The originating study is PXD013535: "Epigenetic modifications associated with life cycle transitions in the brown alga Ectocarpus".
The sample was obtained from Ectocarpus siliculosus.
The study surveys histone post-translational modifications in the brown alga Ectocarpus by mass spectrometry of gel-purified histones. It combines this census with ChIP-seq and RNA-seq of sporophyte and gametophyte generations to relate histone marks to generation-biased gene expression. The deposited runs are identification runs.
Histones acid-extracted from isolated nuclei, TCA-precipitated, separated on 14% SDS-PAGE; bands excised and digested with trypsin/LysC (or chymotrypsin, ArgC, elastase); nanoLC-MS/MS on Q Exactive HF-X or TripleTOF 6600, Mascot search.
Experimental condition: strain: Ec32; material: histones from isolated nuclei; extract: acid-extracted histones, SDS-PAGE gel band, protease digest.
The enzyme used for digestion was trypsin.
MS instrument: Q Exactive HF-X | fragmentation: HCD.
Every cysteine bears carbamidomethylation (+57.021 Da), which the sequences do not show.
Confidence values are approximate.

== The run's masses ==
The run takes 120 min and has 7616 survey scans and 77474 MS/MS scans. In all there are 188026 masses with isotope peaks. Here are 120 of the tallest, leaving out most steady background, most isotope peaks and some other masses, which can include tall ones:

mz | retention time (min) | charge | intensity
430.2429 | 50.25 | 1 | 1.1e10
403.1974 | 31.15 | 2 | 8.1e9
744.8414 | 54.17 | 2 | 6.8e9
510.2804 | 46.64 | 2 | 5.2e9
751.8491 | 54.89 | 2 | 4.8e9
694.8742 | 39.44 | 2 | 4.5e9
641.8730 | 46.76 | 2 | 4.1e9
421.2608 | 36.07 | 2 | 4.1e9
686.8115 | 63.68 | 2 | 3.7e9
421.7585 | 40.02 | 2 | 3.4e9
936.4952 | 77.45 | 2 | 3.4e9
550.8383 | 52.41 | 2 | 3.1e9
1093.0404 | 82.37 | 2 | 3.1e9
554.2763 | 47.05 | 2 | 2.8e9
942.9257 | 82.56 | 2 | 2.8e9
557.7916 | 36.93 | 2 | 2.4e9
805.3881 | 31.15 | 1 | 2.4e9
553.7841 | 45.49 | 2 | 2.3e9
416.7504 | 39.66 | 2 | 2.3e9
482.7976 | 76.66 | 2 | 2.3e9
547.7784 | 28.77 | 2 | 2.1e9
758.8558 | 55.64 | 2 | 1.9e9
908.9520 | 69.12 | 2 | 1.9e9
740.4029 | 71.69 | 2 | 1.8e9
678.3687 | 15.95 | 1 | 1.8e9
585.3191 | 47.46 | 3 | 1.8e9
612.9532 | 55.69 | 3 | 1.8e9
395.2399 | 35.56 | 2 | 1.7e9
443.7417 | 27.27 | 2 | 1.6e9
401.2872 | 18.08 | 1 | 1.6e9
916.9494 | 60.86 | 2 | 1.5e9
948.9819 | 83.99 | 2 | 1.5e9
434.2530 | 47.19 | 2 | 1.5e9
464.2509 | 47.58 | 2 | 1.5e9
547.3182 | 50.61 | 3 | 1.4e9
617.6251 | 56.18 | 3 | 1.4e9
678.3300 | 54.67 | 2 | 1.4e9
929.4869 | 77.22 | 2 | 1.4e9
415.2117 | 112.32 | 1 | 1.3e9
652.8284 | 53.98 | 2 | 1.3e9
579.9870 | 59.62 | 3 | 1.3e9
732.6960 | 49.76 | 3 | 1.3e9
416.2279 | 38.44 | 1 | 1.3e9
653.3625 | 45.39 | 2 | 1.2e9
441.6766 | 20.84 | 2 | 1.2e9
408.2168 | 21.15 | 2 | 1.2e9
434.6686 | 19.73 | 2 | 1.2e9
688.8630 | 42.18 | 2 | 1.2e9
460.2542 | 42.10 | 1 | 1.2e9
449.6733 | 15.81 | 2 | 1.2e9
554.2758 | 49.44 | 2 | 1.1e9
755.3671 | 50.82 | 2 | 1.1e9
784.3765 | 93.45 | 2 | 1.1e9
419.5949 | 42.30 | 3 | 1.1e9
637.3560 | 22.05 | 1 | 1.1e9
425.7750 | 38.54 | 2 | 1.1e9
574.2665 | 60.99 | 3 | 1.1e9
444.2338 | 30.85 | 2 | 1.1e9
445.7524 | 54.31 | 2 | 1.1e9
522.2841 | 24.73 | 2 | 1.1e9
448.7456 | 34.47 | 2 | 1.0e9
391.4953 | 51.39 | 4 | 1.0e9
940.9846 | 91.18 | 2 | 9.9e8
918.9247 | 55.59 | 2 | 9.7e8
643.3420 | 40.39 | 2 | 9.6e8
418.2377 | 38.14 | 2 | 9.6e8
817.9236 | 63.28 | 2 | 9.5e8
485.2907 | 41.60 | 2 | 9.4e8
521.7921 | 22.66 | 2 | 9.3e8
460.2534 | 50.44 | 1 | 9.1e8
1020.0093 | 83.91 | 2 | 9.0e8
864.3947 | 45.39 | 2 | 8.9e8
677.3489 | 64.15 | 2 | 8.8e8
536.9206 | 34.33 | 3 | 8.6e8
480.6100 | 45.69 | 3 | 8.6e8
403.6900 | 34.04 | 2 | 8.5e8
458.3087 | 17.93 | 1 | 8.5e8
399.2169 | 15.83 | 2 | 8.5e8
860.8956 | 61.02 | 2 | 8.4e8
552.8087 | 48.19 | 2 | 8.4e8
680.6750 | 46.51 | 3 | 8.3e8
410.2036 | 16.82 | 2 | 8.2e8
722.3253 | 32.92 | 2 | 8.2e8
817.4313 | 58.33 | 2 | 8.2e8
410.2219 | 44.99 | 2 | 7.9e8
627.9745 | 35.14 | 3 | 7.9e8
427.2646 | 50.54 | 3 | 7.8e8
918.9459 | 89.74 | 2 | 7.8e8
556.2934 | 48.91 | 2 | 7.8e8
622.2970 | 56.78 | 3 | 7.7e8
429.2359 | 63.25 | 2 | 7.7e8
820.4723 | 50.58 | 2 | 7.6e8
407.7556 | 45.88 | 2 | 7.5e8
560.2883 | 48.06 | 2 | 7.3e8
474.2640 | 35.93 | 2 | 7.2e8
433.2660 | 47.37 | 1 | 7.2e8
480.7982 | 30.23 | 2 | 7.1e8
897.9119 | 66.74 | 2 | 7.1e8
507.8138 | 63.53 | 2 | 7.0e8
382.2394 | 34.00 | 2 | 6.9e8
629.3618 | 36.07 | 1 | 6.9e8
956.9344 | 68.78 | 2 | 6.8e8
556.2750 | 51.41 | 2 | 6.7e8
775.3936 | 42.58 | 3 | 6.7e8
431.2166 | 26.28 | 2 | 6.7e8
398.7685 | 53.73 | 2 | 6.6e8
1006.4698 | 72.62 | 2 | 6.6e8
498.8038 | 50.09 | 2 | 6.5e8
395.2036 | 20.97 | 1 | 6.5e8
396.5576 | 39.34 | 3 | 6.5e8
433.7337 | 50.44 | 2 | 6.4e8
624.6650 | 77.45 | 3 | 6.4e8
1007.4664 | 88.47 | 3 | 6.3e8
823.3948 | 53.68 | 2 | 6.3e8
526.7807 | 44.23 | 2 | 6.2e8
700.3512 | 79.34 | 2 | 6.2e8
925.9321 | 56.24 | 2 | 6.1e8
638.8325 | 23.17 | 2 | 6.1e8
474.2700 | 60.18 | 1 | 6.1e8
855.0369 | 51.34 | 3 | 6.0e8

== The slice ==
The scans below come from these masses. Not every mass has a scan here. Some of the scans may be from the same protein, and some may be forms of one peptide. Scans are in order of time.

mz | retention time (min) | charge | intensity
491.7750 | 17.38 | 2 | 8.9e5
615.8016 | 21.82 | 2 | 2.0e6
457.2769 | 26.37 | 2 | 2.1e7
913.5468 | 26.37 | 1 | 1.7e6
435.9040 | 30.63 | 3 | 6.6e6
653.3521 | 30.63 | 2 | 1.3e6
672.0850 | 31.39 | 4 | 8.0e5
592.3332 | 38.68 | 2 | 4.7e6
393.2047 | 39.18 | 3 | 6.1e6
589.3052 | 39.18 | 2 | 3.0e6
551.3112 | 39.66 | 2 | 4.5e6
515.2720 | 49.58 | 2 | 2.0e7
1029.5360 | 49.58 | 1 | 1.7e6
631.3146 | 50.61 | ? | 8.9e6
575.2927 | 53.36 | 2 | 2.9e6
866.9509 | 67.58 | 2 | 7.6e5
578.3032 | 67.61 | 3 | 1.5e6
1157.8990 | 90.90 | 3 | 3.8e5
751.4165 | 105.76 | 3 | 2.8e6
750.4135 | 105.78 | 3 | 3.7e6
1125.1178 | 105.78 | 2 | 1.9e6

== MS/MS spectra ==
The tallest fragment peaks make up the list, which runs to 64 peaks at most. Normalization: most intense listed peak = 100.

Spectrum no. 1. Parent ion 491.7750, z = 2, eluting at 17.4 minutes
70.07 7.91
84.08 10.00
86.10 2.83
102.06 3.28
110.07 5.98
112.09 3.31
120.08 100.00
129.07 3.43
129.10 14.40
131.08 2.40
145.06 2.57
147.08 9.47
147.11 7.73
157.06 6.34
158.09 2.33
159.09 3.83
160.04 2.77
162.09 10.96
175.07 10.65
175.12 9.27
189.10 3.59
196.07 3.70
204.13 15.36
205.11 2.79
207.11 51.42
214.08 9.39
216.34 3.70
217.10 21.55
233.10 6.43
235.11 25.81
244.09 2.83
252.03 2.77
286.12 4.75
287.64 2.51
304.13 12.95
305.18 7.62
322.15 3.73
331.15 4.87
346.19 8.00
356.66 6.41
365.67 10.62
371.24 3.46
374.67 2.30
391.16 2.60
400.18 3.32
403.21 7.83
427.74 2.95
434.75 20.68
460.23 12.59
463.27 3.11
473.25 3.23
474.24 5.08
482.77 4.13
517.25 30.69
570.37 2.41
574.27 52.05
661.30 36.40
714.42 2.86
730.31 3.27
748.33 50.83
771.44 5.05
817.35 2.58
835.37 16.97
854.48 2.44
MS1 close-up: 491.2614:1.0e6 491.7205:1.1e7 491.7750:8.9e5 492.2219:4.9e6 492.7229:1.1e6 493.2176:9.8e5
What each peak is: 175.12 = y1 | 371.24 = y3 | 570.37 = y5 | 714.42 = y7 | 771.44 = y8 | 434.75 = y9²⁺ | 463.27 = y10²⁺ | 158.09 = y1-NH3 | 346.19 = b9-H2O²⁺ | 482.77 = prec-H2O²⁺ | 70.07 = imm(P) | 84.08 = imm(K-NH3) | 112.09 = imm(R-NH3)
Top candidate: GGPGGSAKPVR [0.90]
From: Dipeptidyl peptidase IV (Esi_0282_0006, D7FUX6)
Another precursor seems to contribute: FSSSGGGGGGGR (2+), giving 235.11 = b2 | 403.21 = y5 | 460.23 = y6 | 517.25 = y7 | 574.27 = y8 | 661.30 = y9 | 748.33 = y10 | 835.37 = y11

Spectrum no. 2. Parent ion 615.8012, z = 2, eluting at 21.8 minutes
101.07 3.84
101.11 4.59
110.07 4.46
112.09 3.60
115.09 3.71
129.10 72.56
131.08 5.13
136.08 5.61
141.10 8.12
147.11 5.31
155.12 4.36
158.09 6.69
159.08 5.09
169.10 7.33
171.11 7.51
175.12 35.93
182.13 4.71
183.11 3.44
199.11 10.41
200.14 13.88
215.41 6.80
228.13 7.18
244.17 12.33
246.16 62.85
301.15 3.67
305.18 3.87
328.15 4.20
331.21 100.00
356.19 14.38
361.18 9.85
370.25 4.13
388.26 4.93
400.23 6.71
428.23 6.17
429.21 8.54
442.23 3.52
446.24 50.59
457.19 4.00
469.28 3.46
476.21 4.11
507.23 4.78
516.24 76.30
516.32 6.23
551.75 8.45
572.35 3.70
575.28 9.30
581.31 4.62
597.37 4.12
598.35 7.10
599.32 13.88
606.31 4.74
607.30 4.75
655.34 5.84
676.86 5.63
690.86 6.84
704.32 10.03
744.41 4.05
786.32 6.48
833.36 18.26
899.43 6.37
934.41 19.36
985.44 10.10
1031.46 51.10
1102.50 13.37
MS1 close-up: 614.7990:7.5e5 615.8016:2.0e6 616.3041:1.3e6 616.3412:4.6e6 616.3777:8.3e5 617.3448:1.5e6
What each peak is: 175.12 = y1 | 246.16 = y2 | 361.18 = y3 | 476.21 = y4 | 575.28 = y5 | 704.32 = y6 | 833.36 = y7 | 934.41 = y8 | 1031.46 = y9 | 516.24 = y9²⁺ | 1102.50 = y10 | 551.75 = y10²⁺ | 200.14 = b2 | 985.44 = b9 | 158.09 = y1-NH3 | 507.23 = y9-H2O²⁺ | 182.13 = b2-H2O | 183.11 = b2-NH3 | 101.11 = a1 | 141.10 = int AP-CO | 169.10 = int AP | 171.11 = int PT-CO | 199.11 = int PT | 328.15 = int PTE | 457.19 = int PTEE | 112.09 = imm(R-NH3)
Top candidate: KAPTEEVDDAR [0.99]
From: Ankyrin repeat domain protein (Esi_0169_0059, D7FMG7)

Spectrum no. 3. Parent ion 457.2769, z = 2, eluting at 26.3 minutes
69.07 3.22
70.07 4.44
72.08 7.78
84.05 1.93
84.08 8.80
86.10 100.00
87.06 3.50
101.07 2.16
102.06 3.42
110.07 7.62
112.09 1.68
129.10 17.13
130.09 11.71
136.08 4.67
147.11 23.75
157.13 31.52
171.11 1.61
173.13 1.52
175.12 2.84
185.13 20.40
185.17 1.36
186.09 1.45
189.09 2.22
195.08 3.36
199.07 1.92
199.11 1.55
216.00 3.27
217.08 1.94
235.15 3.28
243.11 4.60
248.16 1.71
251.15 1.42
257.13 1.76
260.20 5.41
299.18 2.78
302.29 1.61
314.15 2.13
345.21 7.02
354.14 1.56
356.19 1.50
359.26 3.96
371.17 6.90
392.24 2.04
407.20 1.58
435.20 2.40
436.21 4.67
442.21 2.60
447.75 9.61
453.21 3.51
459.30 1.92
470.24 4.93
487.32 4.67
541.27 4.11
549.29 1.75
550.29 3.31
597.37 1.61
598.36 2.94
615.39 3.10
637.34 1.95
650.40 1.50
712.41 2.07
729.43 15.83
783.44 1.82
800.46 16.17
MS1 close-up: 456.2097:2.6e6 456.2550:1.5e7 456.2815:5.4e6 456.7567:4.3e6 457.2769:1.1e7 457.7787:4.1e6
What each peak is: 147.11 = y1 | 260.20 = y2 | 359.26 = y3 | 487.32 = y4 | 615.39 = y5 | 729.43 = y6 | 800.46 = y7 | 185.13 = b2 | 129.10 = y1-H2O | 130.09 = y1-NH3 | 598.36 = y5-NH3 | 712.41 = y6-NH3 | 783.44 = y7-NH3 | 637.34 = b6-NH3 | 157.13 = a2 | 186.09 = int AN | 243.11 = int NQ | 257.13 = int QQ | 314.15 = int ANQ | 356.19 = int QQV | 371.17 = int NQQ | 470.24 = int NQQV | 72.08 = imm(V) | 84.05 = imm(Q-NH3) | 84.08 = imm(K-NH3) | 86.10 = imm(L/I) | 87.06 = imm(N) | 101.07 = imm(Q)
Top candidate: IANQQVIK [0.99]
From: Large ribosomal subunit protein bL20c (rpl20, D1J766)

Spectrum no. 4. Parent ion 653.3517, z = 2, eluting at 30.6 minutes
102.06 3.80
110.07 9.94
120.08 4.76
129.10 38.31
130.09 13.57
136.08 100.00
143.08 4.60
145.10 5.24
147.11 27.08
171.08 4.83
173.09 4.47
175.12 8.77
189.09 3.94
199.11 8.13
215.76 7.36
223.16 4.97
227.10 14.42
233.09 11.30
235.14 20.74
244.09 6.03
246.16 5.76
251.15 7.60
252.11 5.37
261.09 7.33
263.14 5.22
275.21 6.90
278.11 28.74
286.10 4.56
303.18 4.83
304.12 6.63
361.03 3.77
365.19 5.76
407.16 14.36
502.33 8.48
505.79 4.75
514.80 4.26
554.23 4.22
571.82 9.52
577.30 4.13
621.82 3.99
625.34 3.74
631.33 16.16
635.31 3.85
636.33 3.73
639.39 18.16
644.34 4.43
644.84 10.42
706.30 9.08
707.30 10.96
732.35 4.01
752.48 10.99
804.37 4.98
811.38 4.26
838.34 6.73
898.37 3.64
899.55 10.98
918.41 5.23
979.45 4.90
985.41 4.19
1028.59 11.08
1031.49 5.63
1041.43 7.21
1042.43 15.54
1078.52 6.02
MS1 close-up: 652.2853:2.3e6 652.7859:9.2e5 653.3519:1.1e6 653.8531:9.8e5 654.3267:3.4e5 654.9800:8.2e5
What each peak is: 147.11 = y1 | 275.21 = y2 | 502.33 = y4 | 639.39 = y5 | 752.48 = y6 | 899.55 = y7 | 1028.59 = y8 | 514.80 = y8²⁺ | 571.82 = y9²⁺ | 278.11 = b2 | 407.16 = b3 | 554.23 = b4 | 804.37 = b6 | 918.41 = b7 | 1031.49 = b8 | 129.10 = y1-H2O | 130.09 = y1-NH3 | 505.79 = y8-H2O²⁺ | 261.09 = b2-NH3 | 644.84 = prec-NH3²⁺ | 223.16 = int IH-CO | 244.09 = int NE | 251.15 = int IH | 252.11 = int HN | 365.19 = int IHN | 102.06 = imm(E) | 110.07 = imm(H) | 120.08 = imm(F) | 136.08 = imm(Y)
Top candidate: YNEFIHNLKK [0.99]
From: Large ribosomal subunit protein bL20c (rpl20, D1J766)

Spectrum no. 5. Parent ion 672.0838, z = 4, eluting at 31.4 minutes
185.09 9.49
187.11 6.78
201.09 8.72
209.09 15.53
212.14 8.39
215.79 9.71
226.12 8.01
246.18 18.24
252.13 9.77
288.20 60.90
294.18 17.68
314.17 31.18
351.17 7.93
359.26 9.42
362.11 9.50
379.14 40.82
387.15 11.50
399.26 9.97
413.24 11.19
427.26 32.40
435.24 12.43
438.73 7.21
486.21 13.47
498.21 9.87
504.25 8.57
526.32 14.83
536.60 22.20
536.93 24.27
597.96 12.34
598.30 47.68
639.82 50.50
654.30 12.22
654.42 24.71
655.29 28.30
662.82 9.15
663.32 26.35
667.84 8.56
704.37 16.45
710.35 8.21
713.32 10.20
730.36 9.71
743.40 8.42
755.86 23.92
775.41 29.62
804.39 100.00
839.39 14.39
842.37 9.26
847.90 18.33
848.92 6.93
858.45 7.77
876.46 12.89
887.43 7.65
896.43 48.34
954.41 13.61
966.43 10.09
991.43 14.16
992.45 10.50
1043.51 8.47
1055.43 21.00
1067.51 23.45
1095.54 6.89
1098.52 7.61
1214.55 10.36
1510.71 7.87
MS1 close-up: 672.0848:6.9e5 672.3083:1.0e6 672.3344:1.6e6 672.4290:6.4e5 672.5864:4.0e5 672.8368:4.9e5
What each peak is: 435.24 = y3 | 598.30 = y4 | 713.32 = y5 | 842.37 = y6 | 1510.71 = y12 | 755.86 = y12²⁺ | 504.25 = y12³⁺ | 804.39 = y13²⁺ | 536.60 = y13³⁺ | 847.90 = y14²⁺ | 896.43 = y15²⁺ | 597.96 = y15³⁺ | 730.36 = y19³⁺ | 639.82 = y23⁴⁺ | 858.45 = b17²⁺ | 839.39 = y14-NH3²⁺ | 887.43 = y15-H2O²⁺ | 209.09 = b2-H2O | 351.17 = b4-H2O | 704.37 = b7-H2O | 775.41 = b8-H2O | 876.46 = b9-H2O | 438.73 = b9-H2O²⁺ | 667.84 = prec-NH3⁴⁺ | 185.09 = int PS | 226.12 = int PQ | 536.93 = y13³⁺ isotope
Top candidate: EPAAKPQATPSPPKEEGKEDYPYR [0.90]
From: Ankyrin repeat domain protein (Esi_0169_0059, D7FMG7)
Another precursor seems to contribute: KM[+15.9949]IDESGYDIR (2+), giving 288.20 = y2 | 710.35 = y6 | 954.41 = y8 | 1055.43 = b9 | 1067.51 = y9

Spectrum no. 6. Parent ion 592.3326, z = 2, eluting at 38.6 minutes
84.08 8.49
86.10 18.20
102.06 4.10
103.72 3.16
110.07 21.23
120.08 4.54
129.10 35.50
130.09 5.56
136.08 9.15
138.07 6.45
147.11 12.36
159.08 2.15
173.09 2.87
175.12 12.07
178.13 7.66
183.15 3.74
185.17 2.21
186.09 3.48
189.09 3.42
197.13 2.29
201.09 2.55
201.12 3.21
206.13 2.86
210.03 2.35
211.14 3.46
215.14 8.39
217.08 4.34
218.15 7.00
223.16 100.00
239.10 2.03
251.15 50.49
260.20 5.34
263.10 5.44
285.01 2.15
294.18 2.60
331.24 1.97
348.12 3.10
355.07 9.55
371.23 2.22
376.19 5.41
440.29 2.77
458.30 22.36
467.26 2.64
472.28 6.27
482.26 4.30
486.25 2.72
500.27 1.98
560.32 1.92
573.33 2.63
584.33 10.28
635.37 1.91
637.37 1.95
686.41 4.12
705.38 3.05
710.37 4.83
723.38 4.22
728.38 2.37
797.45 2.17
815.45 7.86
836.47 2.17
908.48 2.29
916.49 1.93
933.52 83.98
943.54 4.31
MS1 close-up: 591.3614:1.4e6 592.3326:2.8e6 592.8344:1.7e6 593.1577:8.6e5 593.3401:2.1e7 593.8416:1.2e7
What each peak is: 175.12 = y1 | 560.32 = y5 | 723.38 = y6 | 836.47 = y7 | 933.52 = y8 | 467.26 = y8²⁺ | 251.15 = b2 | 916.49 = y8-NH3 | 223.16 = a2 | 173.09 = int TA | 183.15 = int IP-CO | 186.09 = int AN | 211.14 = int IP | 86.10 = imm(L/I) | 110.07 = imm(H) | 136.08 = imm(Y)
Top candidate: HIPLYTANVR [0.80]
From: Ankyrin repeat domain protein (Esi_0169_0059, D7FMG7), if the peptide is right

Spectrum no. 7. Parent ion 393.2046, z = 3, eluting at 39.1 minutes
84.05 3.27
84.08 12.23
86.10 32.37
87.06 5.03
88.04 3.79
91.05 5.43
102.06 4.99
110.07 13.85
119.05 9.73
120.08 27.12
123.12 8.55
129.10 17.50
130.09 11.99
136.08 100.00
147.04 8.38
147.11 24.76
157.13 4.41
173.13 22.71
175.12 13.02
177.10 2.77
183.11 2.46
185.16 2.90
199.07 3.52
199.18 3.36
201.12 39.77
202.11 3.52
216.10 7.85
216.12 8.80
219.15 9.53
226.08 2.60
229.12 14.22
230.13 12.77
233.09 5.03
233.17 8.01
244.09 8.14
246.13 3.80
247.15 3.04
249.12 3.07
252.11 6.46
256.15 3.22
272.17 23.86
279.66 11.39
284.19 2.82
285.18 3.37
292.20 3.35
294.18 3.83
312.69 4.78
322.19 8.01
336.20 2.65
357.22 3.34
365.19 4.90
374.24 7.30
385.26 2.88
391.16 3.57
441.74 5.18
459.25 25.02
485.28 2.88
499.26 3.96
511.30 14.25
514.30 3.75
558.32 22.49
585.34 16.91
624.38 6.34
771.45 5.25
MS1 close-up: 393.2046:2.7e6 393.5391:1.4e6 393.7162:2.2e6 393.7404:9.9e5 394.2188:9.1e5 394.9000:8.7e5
Against scan 4, the neutral mass is about 128.10 Da lighter. The peaks in common include scan 4's y1. Moved by the same mass: scan 4's y4 to 374.24 (y3 here), y5 to 511.30 (y4 here), y6 to 624.38 (y5 here), y7 to 771.45 (y6 here).
What each peak is: 147.11 = y1 | 374.24 = y3 | 511.30 = y4 | 256.15 = y4²⁺ | 624.38 = y5 | 312.69 = y5²⁺ | 771.45 = y6 | 129.10 = y1-H2O | 130.09 = y1-NH3 | 357.22 = y3-NH3 | 441.74 = y7-H2O²⁺ | 499.26 = y8-NH3²⁺ | 365.19 = int IHN | 391.16 = int NEF | 84.05 = imm(E-H2O) | 84.08 = imm(K-NH3) | 86.10 = imm(L/I) | 87.06 = imm(N) | 102.06 = imm(E) | 110.07 = imm(H) | 120.08 = imm(F) | 136.08 = imm(Y)
Top candidate: YNEFIHNLK [0.99]
From: Large ribosomal subunit protein bL20c (rpl20, D1J766)

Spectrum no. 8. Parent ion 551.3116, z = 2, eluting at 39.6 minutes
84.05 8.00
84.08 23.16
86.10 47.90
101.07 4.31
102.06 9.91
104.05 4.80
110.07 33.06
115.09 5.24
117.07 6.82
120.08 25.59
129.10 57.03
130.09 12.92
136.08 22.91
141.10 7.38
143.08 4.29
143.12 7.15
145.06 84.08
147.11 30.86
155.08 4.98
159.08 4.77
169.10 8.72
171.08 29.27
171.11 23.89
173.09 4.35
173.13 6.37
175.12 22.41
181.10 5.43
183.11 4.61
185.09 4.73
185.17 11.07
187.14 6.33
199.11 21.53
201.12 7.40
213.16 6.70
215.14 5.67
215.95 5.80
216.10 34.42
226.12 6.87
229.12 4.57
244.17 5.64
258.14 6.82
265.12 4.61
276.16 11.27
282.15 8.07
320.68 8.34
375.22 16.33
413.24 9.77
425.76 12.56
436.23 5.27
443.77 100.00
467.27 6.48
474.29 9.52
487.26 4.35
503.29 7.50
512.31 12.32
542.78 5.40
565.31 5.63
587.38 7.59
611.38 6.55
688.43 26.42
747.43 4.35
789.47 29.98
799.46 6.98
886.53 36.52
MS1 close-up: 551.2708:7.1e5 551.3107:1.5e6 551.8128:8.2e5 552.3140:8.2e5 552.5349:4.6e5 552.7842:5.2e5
What each peak is: 147.11 = y1 | 276.16 = y2 | 375.22 = y3 | 474.29 = y4 | 587.38 = y5 | 688.43 = y6 | 789.47 = y7 | 886.53 = y8 | 443.77 = y8²⁺ | 145.06 = b2 | 216.10 = b3 | 129.10 = y1-H2O | 130.09 = y1-NH3 | 258.14 = y2-H2O | 117.07 = a2 | 141.10 = int AP-CO | 169.10 = int AP | 171.11 = int PT-CO | 181.10 = int PT-H2O | 185.17 = int LV-CO | 187.14 = int TL-CO | 199.11 = int PT | 201.12 = int VE-CO | 213.16 = int LV | 215.14 = int TL | 226.12 = int GAP | 229.12 = int VE | 413.24 = int PTTL | 512.31 = int PTTLV | 611.38 = int PTTLVV | 84.05 = imm(E-H2O) | 84.08 = imm(K-NH3) | 86.10 = imm(L/I) | 102.06 = imm(E)
Top candidate: SGAPTTLVVEK [0.99]
From: Dipeptidyl peptidase IV (Esi_0282_0006, D7FUX6)

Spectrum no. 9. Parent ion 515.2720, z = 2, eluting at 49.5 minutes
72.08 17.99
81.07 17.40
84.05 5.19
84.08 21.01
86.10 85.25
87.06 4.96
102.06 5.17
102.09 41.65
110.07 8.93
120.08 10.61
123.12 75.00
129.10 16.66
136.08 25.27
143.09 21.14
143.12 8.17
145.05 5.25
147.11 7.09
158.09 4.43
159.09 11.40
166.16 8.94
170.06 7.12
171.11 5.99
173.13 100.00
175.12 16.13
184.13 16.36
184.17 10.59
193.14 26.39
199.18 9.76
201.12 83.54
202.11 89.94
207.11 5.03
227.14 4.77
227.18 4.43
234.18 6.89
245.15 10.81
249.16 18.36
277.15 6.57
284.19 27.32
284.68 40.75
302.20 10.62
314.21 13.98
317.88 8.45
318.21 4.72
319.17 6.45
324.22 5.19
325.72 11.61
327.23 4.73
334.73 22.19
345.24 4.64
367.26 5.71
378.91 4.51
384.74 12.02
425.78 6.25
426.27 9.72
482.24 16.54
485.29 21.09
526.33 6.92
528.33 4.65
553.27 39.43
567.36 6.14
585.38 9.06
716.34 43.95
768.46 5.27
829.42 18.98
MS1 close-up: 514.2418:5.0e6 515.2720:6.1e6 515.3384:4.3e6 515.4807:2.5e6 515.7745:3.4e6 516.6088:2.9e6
What each peak is: 175.12 = y1 | 319.17 = y3 | 482.24 = y4 | 553.27 = y5 | 716.34 = y6 | 829.42 = y7 | 201.12 = b2 | 314.21 = b3 | 158.09 = y1-NH3 | 173.13 = a2 | 86.10 = imm(L/I) | 136.08 = imm(Y)
Top candidate: SLLYAYSGR [0.99]
From: Large ribosomal subunit protein bL20c (rpl20, D1J766)

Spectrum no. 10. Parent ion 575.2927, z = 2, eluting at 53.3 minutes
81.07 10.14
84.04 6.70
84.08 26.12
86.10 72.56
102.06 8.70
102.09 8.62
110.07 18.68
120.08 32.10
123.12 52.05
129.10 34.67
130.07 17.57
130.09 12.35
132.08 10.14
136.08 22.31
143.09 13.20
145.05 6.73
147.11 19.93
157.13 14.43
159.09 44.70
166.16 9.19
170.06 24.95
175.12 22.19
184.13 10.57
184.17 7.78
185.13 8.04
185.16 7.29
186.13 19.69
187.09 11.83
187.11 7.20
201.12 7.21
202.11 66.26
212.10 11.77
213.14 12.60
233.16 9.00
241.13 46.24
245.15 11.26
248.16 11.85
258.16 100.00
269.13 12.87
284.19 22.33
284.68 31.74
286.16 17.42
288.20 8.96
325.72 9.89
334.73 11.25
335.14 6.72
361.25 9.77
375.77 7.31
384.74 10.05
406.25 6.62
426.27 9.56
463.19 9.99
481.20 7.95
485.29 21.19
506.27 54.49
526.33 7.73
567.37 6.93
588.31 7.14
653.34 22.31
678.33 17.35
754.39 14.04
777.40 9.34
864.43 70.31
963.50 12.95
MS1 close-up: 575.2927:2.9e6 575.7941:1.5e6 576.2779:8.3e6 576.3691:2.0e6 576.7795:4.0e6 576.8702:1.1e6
What each peak is: 147.11 = y1 | 248.16 = y2 | 361.25 = y3 | 678.33 = y6 | 777.40 = y7 | 864.43 = y8 | 963.50 = y9 | 286.16 = b2 | 129.10 = y1-H2O | 130.09 = y1-NH3 | 258.16 = a2 | 84.08 = imm(K-NH3) | 86.10 = imm(L/I) | 159.09 = imm(W)
Top candidate: WVSVSDDLTK [0.99]
From: Ankyrin repeat domain protein (Esi_0169_0059, D7FMG7)

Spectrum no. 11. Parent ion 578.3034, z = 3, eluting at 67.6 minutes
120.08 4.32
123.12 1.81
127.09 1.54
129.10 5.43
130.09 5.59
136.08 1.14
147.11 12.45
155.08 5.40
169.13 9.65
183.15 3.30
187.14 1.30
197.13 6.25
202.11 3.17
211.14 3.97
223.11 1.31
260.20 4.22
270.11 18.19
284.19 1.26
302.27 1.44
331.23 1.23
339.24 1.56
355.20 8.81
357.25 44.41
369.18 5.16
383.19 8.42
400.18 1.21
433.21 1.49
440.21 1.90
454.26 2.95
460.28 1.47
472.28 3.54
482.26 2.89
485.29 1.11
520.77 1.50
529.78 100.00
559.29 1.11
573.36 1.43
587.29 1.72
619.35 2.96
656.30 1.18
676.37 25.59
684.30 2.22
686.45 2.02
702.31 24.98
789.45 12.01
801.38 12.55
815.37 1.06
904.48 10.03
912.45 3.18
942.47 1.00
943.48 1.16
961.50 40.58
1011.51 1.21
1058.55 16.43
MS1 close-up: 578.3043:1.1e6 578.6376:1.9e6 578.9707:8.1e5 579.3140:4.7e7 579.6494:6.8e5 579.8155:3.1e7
What each peak is: 147.11 = y1 | 260.20 = y2 | 331.23 = y3 | 460.28 = y4 | 573.36 = y5 | 686.45 = y6 | 129.10 = y1-H2O | 130.09 = y1-NH3 | 120.08 = imm(F)
Top candidate: TGLHM[+15.9949]TNFELLEALK [0.90]
From: Ankyrin repeat domain protein (Esi_0169_0059, D7FMG7)

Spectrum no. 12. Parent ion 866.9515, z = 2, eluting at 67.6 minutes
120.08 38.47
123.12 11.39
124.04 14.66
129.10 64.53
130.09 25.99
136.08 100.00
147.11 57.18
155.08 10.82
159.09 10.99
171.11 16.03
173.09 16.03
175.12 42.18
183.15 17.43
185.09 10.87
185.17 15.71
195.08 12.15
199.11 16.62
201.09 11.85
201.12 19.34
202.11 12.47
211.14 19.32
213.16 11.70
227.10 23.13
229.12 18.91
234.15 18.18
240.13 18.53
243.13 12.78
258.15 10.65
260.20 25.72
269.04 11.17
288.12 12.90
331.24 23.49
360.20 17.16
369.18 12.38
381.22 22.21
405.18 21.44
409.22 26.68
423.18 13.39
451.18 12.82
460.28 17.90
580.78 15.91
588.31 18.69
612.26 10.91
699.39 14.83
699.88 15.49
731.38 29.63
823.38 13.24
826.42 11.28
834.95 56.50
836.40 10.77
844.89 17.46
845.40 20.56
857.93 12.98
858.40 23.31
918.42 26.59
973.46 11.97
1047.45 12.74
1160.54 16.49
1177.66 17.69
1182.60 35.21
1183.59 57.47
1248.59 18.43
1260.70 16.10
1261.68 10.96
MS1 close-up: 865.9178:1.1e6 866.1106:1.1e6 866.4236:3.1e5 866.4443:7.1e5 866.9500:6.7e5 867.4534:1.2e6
The same neutral mass as scan 11, in a different charge state and at about the same time. Recurring here: that scan's y1, y2, y3 and y4.
What each peak is: 147.11 = y1 | 260.20 = y2 | 331.24 = y3 | 460.28 = y4 | 1177.66 = y10 | 731.38 = y12²⁺ | 409.22 = b4 | 918.42 = b8 | 1160.54 = b10 | 580.78 = b10²⁺ | 129.10 = y1-H2O | 130.09 = y1-NH3 | 381.22 = a4 | 834.95 = prec-CH4SO²⁺ | 120.08 = imm(F)
Top candidate: TGLHM[+15.9949]TNFELLEALK [0.99]
From: Ankyrin repeat domain protein (Esi_0169_0059, D7FMG7)

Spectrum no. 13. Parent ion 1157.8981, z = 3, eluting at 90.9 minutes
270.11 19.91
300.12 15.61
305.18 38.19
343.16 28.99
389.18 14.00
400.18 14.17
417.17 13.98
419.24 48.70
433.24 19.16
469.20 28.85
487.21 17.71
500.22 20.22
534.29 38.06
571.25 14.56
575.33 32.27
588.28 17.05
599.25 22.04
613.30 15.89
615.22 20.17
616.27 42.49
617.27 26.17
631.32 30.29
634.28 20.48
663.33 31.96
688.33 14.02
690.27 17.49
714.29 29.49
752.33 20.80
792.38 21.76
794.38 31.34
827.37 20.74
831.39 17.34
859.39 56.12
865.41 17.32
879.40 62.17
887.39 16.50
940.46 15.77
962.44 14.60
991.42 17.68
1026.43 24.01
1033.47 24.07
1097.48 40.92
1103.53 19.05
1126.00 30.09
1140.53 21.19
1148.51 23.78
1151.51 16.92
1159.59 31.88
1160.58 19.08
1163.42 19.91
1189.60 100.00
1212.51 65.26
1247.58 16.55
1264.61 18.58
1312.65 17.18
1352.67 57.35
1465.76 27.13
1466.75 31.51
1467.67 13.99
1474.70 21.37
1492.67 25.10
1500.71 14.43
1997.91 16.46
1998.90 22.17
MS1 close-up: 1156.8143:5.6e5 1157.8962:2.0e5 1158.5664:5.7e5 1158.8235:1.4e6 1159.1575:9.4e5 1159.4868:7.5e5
What each peak is: no assignments
Top candidate: unassigned

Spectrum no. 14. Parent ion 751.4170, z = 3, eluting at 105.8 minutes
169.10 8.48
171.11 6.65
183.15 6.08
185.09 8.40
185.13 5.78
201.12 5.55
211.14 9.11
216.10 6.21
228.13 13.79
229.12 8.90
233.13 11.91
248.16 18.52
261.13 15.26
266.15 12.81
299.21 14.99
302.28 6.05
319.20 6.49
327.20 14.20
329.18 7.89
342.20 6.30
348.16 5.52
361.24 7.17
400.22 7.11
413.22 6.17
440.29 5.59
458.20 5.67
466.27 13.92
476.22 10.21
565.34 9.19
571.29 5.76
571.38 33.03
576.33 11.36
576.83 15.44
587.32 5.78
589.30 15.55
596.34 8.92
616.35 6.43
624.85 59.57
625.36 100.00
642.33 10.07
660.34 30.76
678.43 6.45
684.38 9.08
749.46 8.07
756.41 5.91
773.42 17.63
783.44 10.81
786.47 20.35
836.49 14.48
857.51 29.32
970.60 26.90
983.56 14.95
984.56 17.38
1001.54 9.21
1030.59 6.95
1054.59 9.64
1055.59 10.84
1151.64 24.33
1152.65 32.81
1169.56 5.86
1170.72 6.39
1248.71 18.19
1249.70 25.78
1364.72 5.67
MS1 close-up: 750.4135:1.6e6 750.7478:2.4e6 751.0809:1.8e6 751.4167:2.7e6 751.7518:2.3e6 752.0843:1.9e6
What each peak is: 248.16 = y2 | 319.20 = y3 | 466.27 = y4 | 565.34 = y5 | 678.43 = y6 | 749.46 = y7 | 836.49 = y8 | 983.56 = y9 | 1054.59 = y10 | 1151.64 = y11 | 576.33 = y11²⁺ | 1248.71 = y12 | 624.85 = y12²⁺ | 261.13 = b2 | 348.16 = b3 | 476.22 = b4 | 589.30 = b5 | 660.34 = b6 | 773.42 = b7 | 1001.54 = b9 | 458.20 = b4-H2O | 571.29 = b5-H2O | 596.34 = b6-CH4SO | 642.33 = b6-H2O | 233.13 = a2 | 266.15 = int PPA | 329.18 = int LSQ | 342.20 = int ILD | 400.22 = int SQLA | 413.22 = int PPAF | 587.32 = int PAFSAL | 576.83 = y11²⁺ isotope | 625.36 = y12²⁺ isotope | 984.56 = y9 isotope | 1055.59 = y10 isotope | 1152.65 = y11 isotope | 1249.70 = y12 isotope
Top candidate: M[+15.9949]LSQLAILDPPAFSALVFATK via the M+3 peak [0.99]
From: Large ribosomal subunit protein bL20c (rpl20, D1J766)

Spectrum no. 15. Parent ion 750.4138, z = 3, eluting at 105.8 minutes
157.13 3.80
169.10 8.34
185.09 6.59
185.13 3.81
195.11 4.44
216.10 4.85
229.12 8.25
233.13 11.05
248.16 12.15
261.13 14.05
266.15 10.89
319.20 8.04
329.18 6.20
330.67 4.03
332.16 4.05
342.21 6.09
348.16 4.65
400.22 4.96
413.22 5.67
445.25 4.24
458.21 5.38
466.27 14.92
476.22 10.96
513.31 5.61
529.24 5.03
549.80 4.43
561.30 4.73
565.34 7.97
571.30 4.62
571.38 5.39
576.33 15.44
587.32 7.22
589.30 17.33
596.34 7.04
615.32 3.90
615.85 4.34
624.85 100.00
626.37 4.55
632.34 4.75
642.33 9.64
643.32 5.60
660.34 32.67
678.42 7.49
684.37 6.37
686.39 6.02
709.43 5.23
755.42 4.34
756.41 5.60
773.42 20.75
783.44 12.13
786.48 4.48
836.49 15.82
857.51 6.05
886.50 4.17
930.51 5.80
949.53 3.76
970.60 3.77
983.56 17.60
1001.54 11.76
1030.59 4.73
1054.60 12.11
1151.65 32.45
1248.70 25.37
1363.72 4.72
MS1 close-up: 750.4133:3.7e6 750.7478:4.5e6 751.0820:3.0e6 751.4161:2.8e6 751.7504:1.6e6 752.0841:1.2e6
What each peak is: 248.16 = y2 | 319.20 = y3 | 466.27 = y4 | 565.34 = y5 | 678.42 = y6 | 836.49 = y8 | 983.56 = y9 | 1054.60 = y10 | 1151.65 = y11 | 576.33 = y11²⁺ | 1248.70 = y12 | 624.85 = y12²⁺ | 1363.72 = y13 | 261.13 = b2 | 348.16 = b3 | 476.22 = b4 | 589.30 = b5 | 660.34 = b6 | 773.42 = b7 | 886.50 = b8 | 1001.54 = b9 | 615.85 = y12-H2O²⁺ | 458.21 = b4-H2O | 571.30 = b5-H2O | 596.34 = b6-CH4SO | 642.33 = b6-H2O | 643.32 = b6-NH3 | 709.43 = b7-CH4SO | 755.42 = b7-H2O | 233.13 = a2 | 632.34 = a6 | 157.13 = int LA-CO | 169.10 = int PA | 185.13 = int LA | 195.11 = int PP | 216.10 = int SQ | 229.12 = int LD | 266.15 = int PPA | 329.18 = int LSQ | 342.21 = int ILD | 400.22 = int SQLA | 413.22 = int PPAF | 587.32 = int PAFSAL
Top candidate: M[+15.9949]LSQLAILDPPAFSALVFATK [0.99]
From: Large ribosomal subunit protein bL20c (rpl20, D1J766)

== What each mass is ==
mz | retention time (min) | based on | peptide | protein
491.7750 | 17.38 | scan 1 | GGPGGSAKPVR | Dipeptidyl peptidase IV (D7FUX6)
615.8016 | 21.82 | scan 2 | KAPTEEVDDAR | Ankyrin repeat domain protein (D7FMG7)
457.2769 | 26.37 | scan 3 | IANQQVIK | rpl20
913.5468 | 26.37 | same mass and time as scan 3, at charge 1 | IANQQVIK | rpl20
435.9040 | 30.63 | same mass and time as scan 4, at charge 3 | YNEFIHNLKK | rpl20
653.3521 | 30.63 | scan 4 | YNEFIHNLKK | rpl20
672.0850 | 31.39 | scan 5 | EPAAKPQATPSPPKEEGKEDYPYR | Ankyrin repeat domain protein (D7FMG7)
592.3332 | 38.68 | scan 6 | HIPLYTANVR (uncertain) | Ankyrin repeat domain protein (D7FMG7), if the peptide is right
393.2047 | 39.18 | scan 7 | YNEFIHNLK | rpl20
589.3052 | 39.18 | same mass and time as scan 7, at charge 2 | YNEFIHNLK | rpl20
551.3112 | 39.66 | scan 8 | SGAPTTLVVEK | Dipeptidyl peptidase IV (D7FUX6)
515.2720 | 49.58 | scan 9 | SLLYAYSGR | rpl20
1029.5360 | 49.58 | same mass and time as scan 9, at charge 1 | SLLYAYSGR | rpl20
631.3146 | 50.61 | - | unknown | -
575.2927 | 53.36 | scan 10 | WVSVSDDLTK | Ankyrin repeat domain protein (D7FMG7)
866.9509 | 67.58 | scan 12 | TGLHM[+15.9949]TNFELLEALK | Ankyrin repeat domain protein (D7FMG7)
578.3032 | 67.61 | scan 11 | TGLHM[+15.9949]TNFELLEALK | Ankyrin repeat domain protein (D7FMG7)
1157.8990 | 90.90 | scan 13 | unknown | -
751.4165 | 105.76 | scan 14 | M[+15.9949]LSQLAILDPPAFSALVFATK via the M+3 peak | rpl20
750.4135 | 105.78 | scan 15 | M[+15.9949]LSQLAILDPPAFSALVFATK | rpl20
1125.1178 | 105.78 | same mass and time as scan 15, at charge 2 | M[+15.9949]LSQLAILDPPAFSALVFATK | rpl20

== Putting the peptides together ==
- Scans 1 and 8: 2 peptides of Dipeptidyl peptidase IV (Esi_0282_0006, D7FUX6). These scans cover residues 385-395 and 528-538 of its 873 residues.
- Scans 2, 5, 10, 11 and 12: 4 peptides of Ankyrin repeat domain protein (Esi_0169_0059, D7FMG7). These scans cover residues 74-84, 312-335, 350-364 and 386-395 of its 1037 residues. Scan 6 may belong here too.
- Scans 3, 4, 7, 9, 14 and 15: 5 peptides of Large ribosomal subunit protein bL20c (rpl20, D1J766). These scans cover residues 34-50, 76-85 and 94-114 of its 114 residues.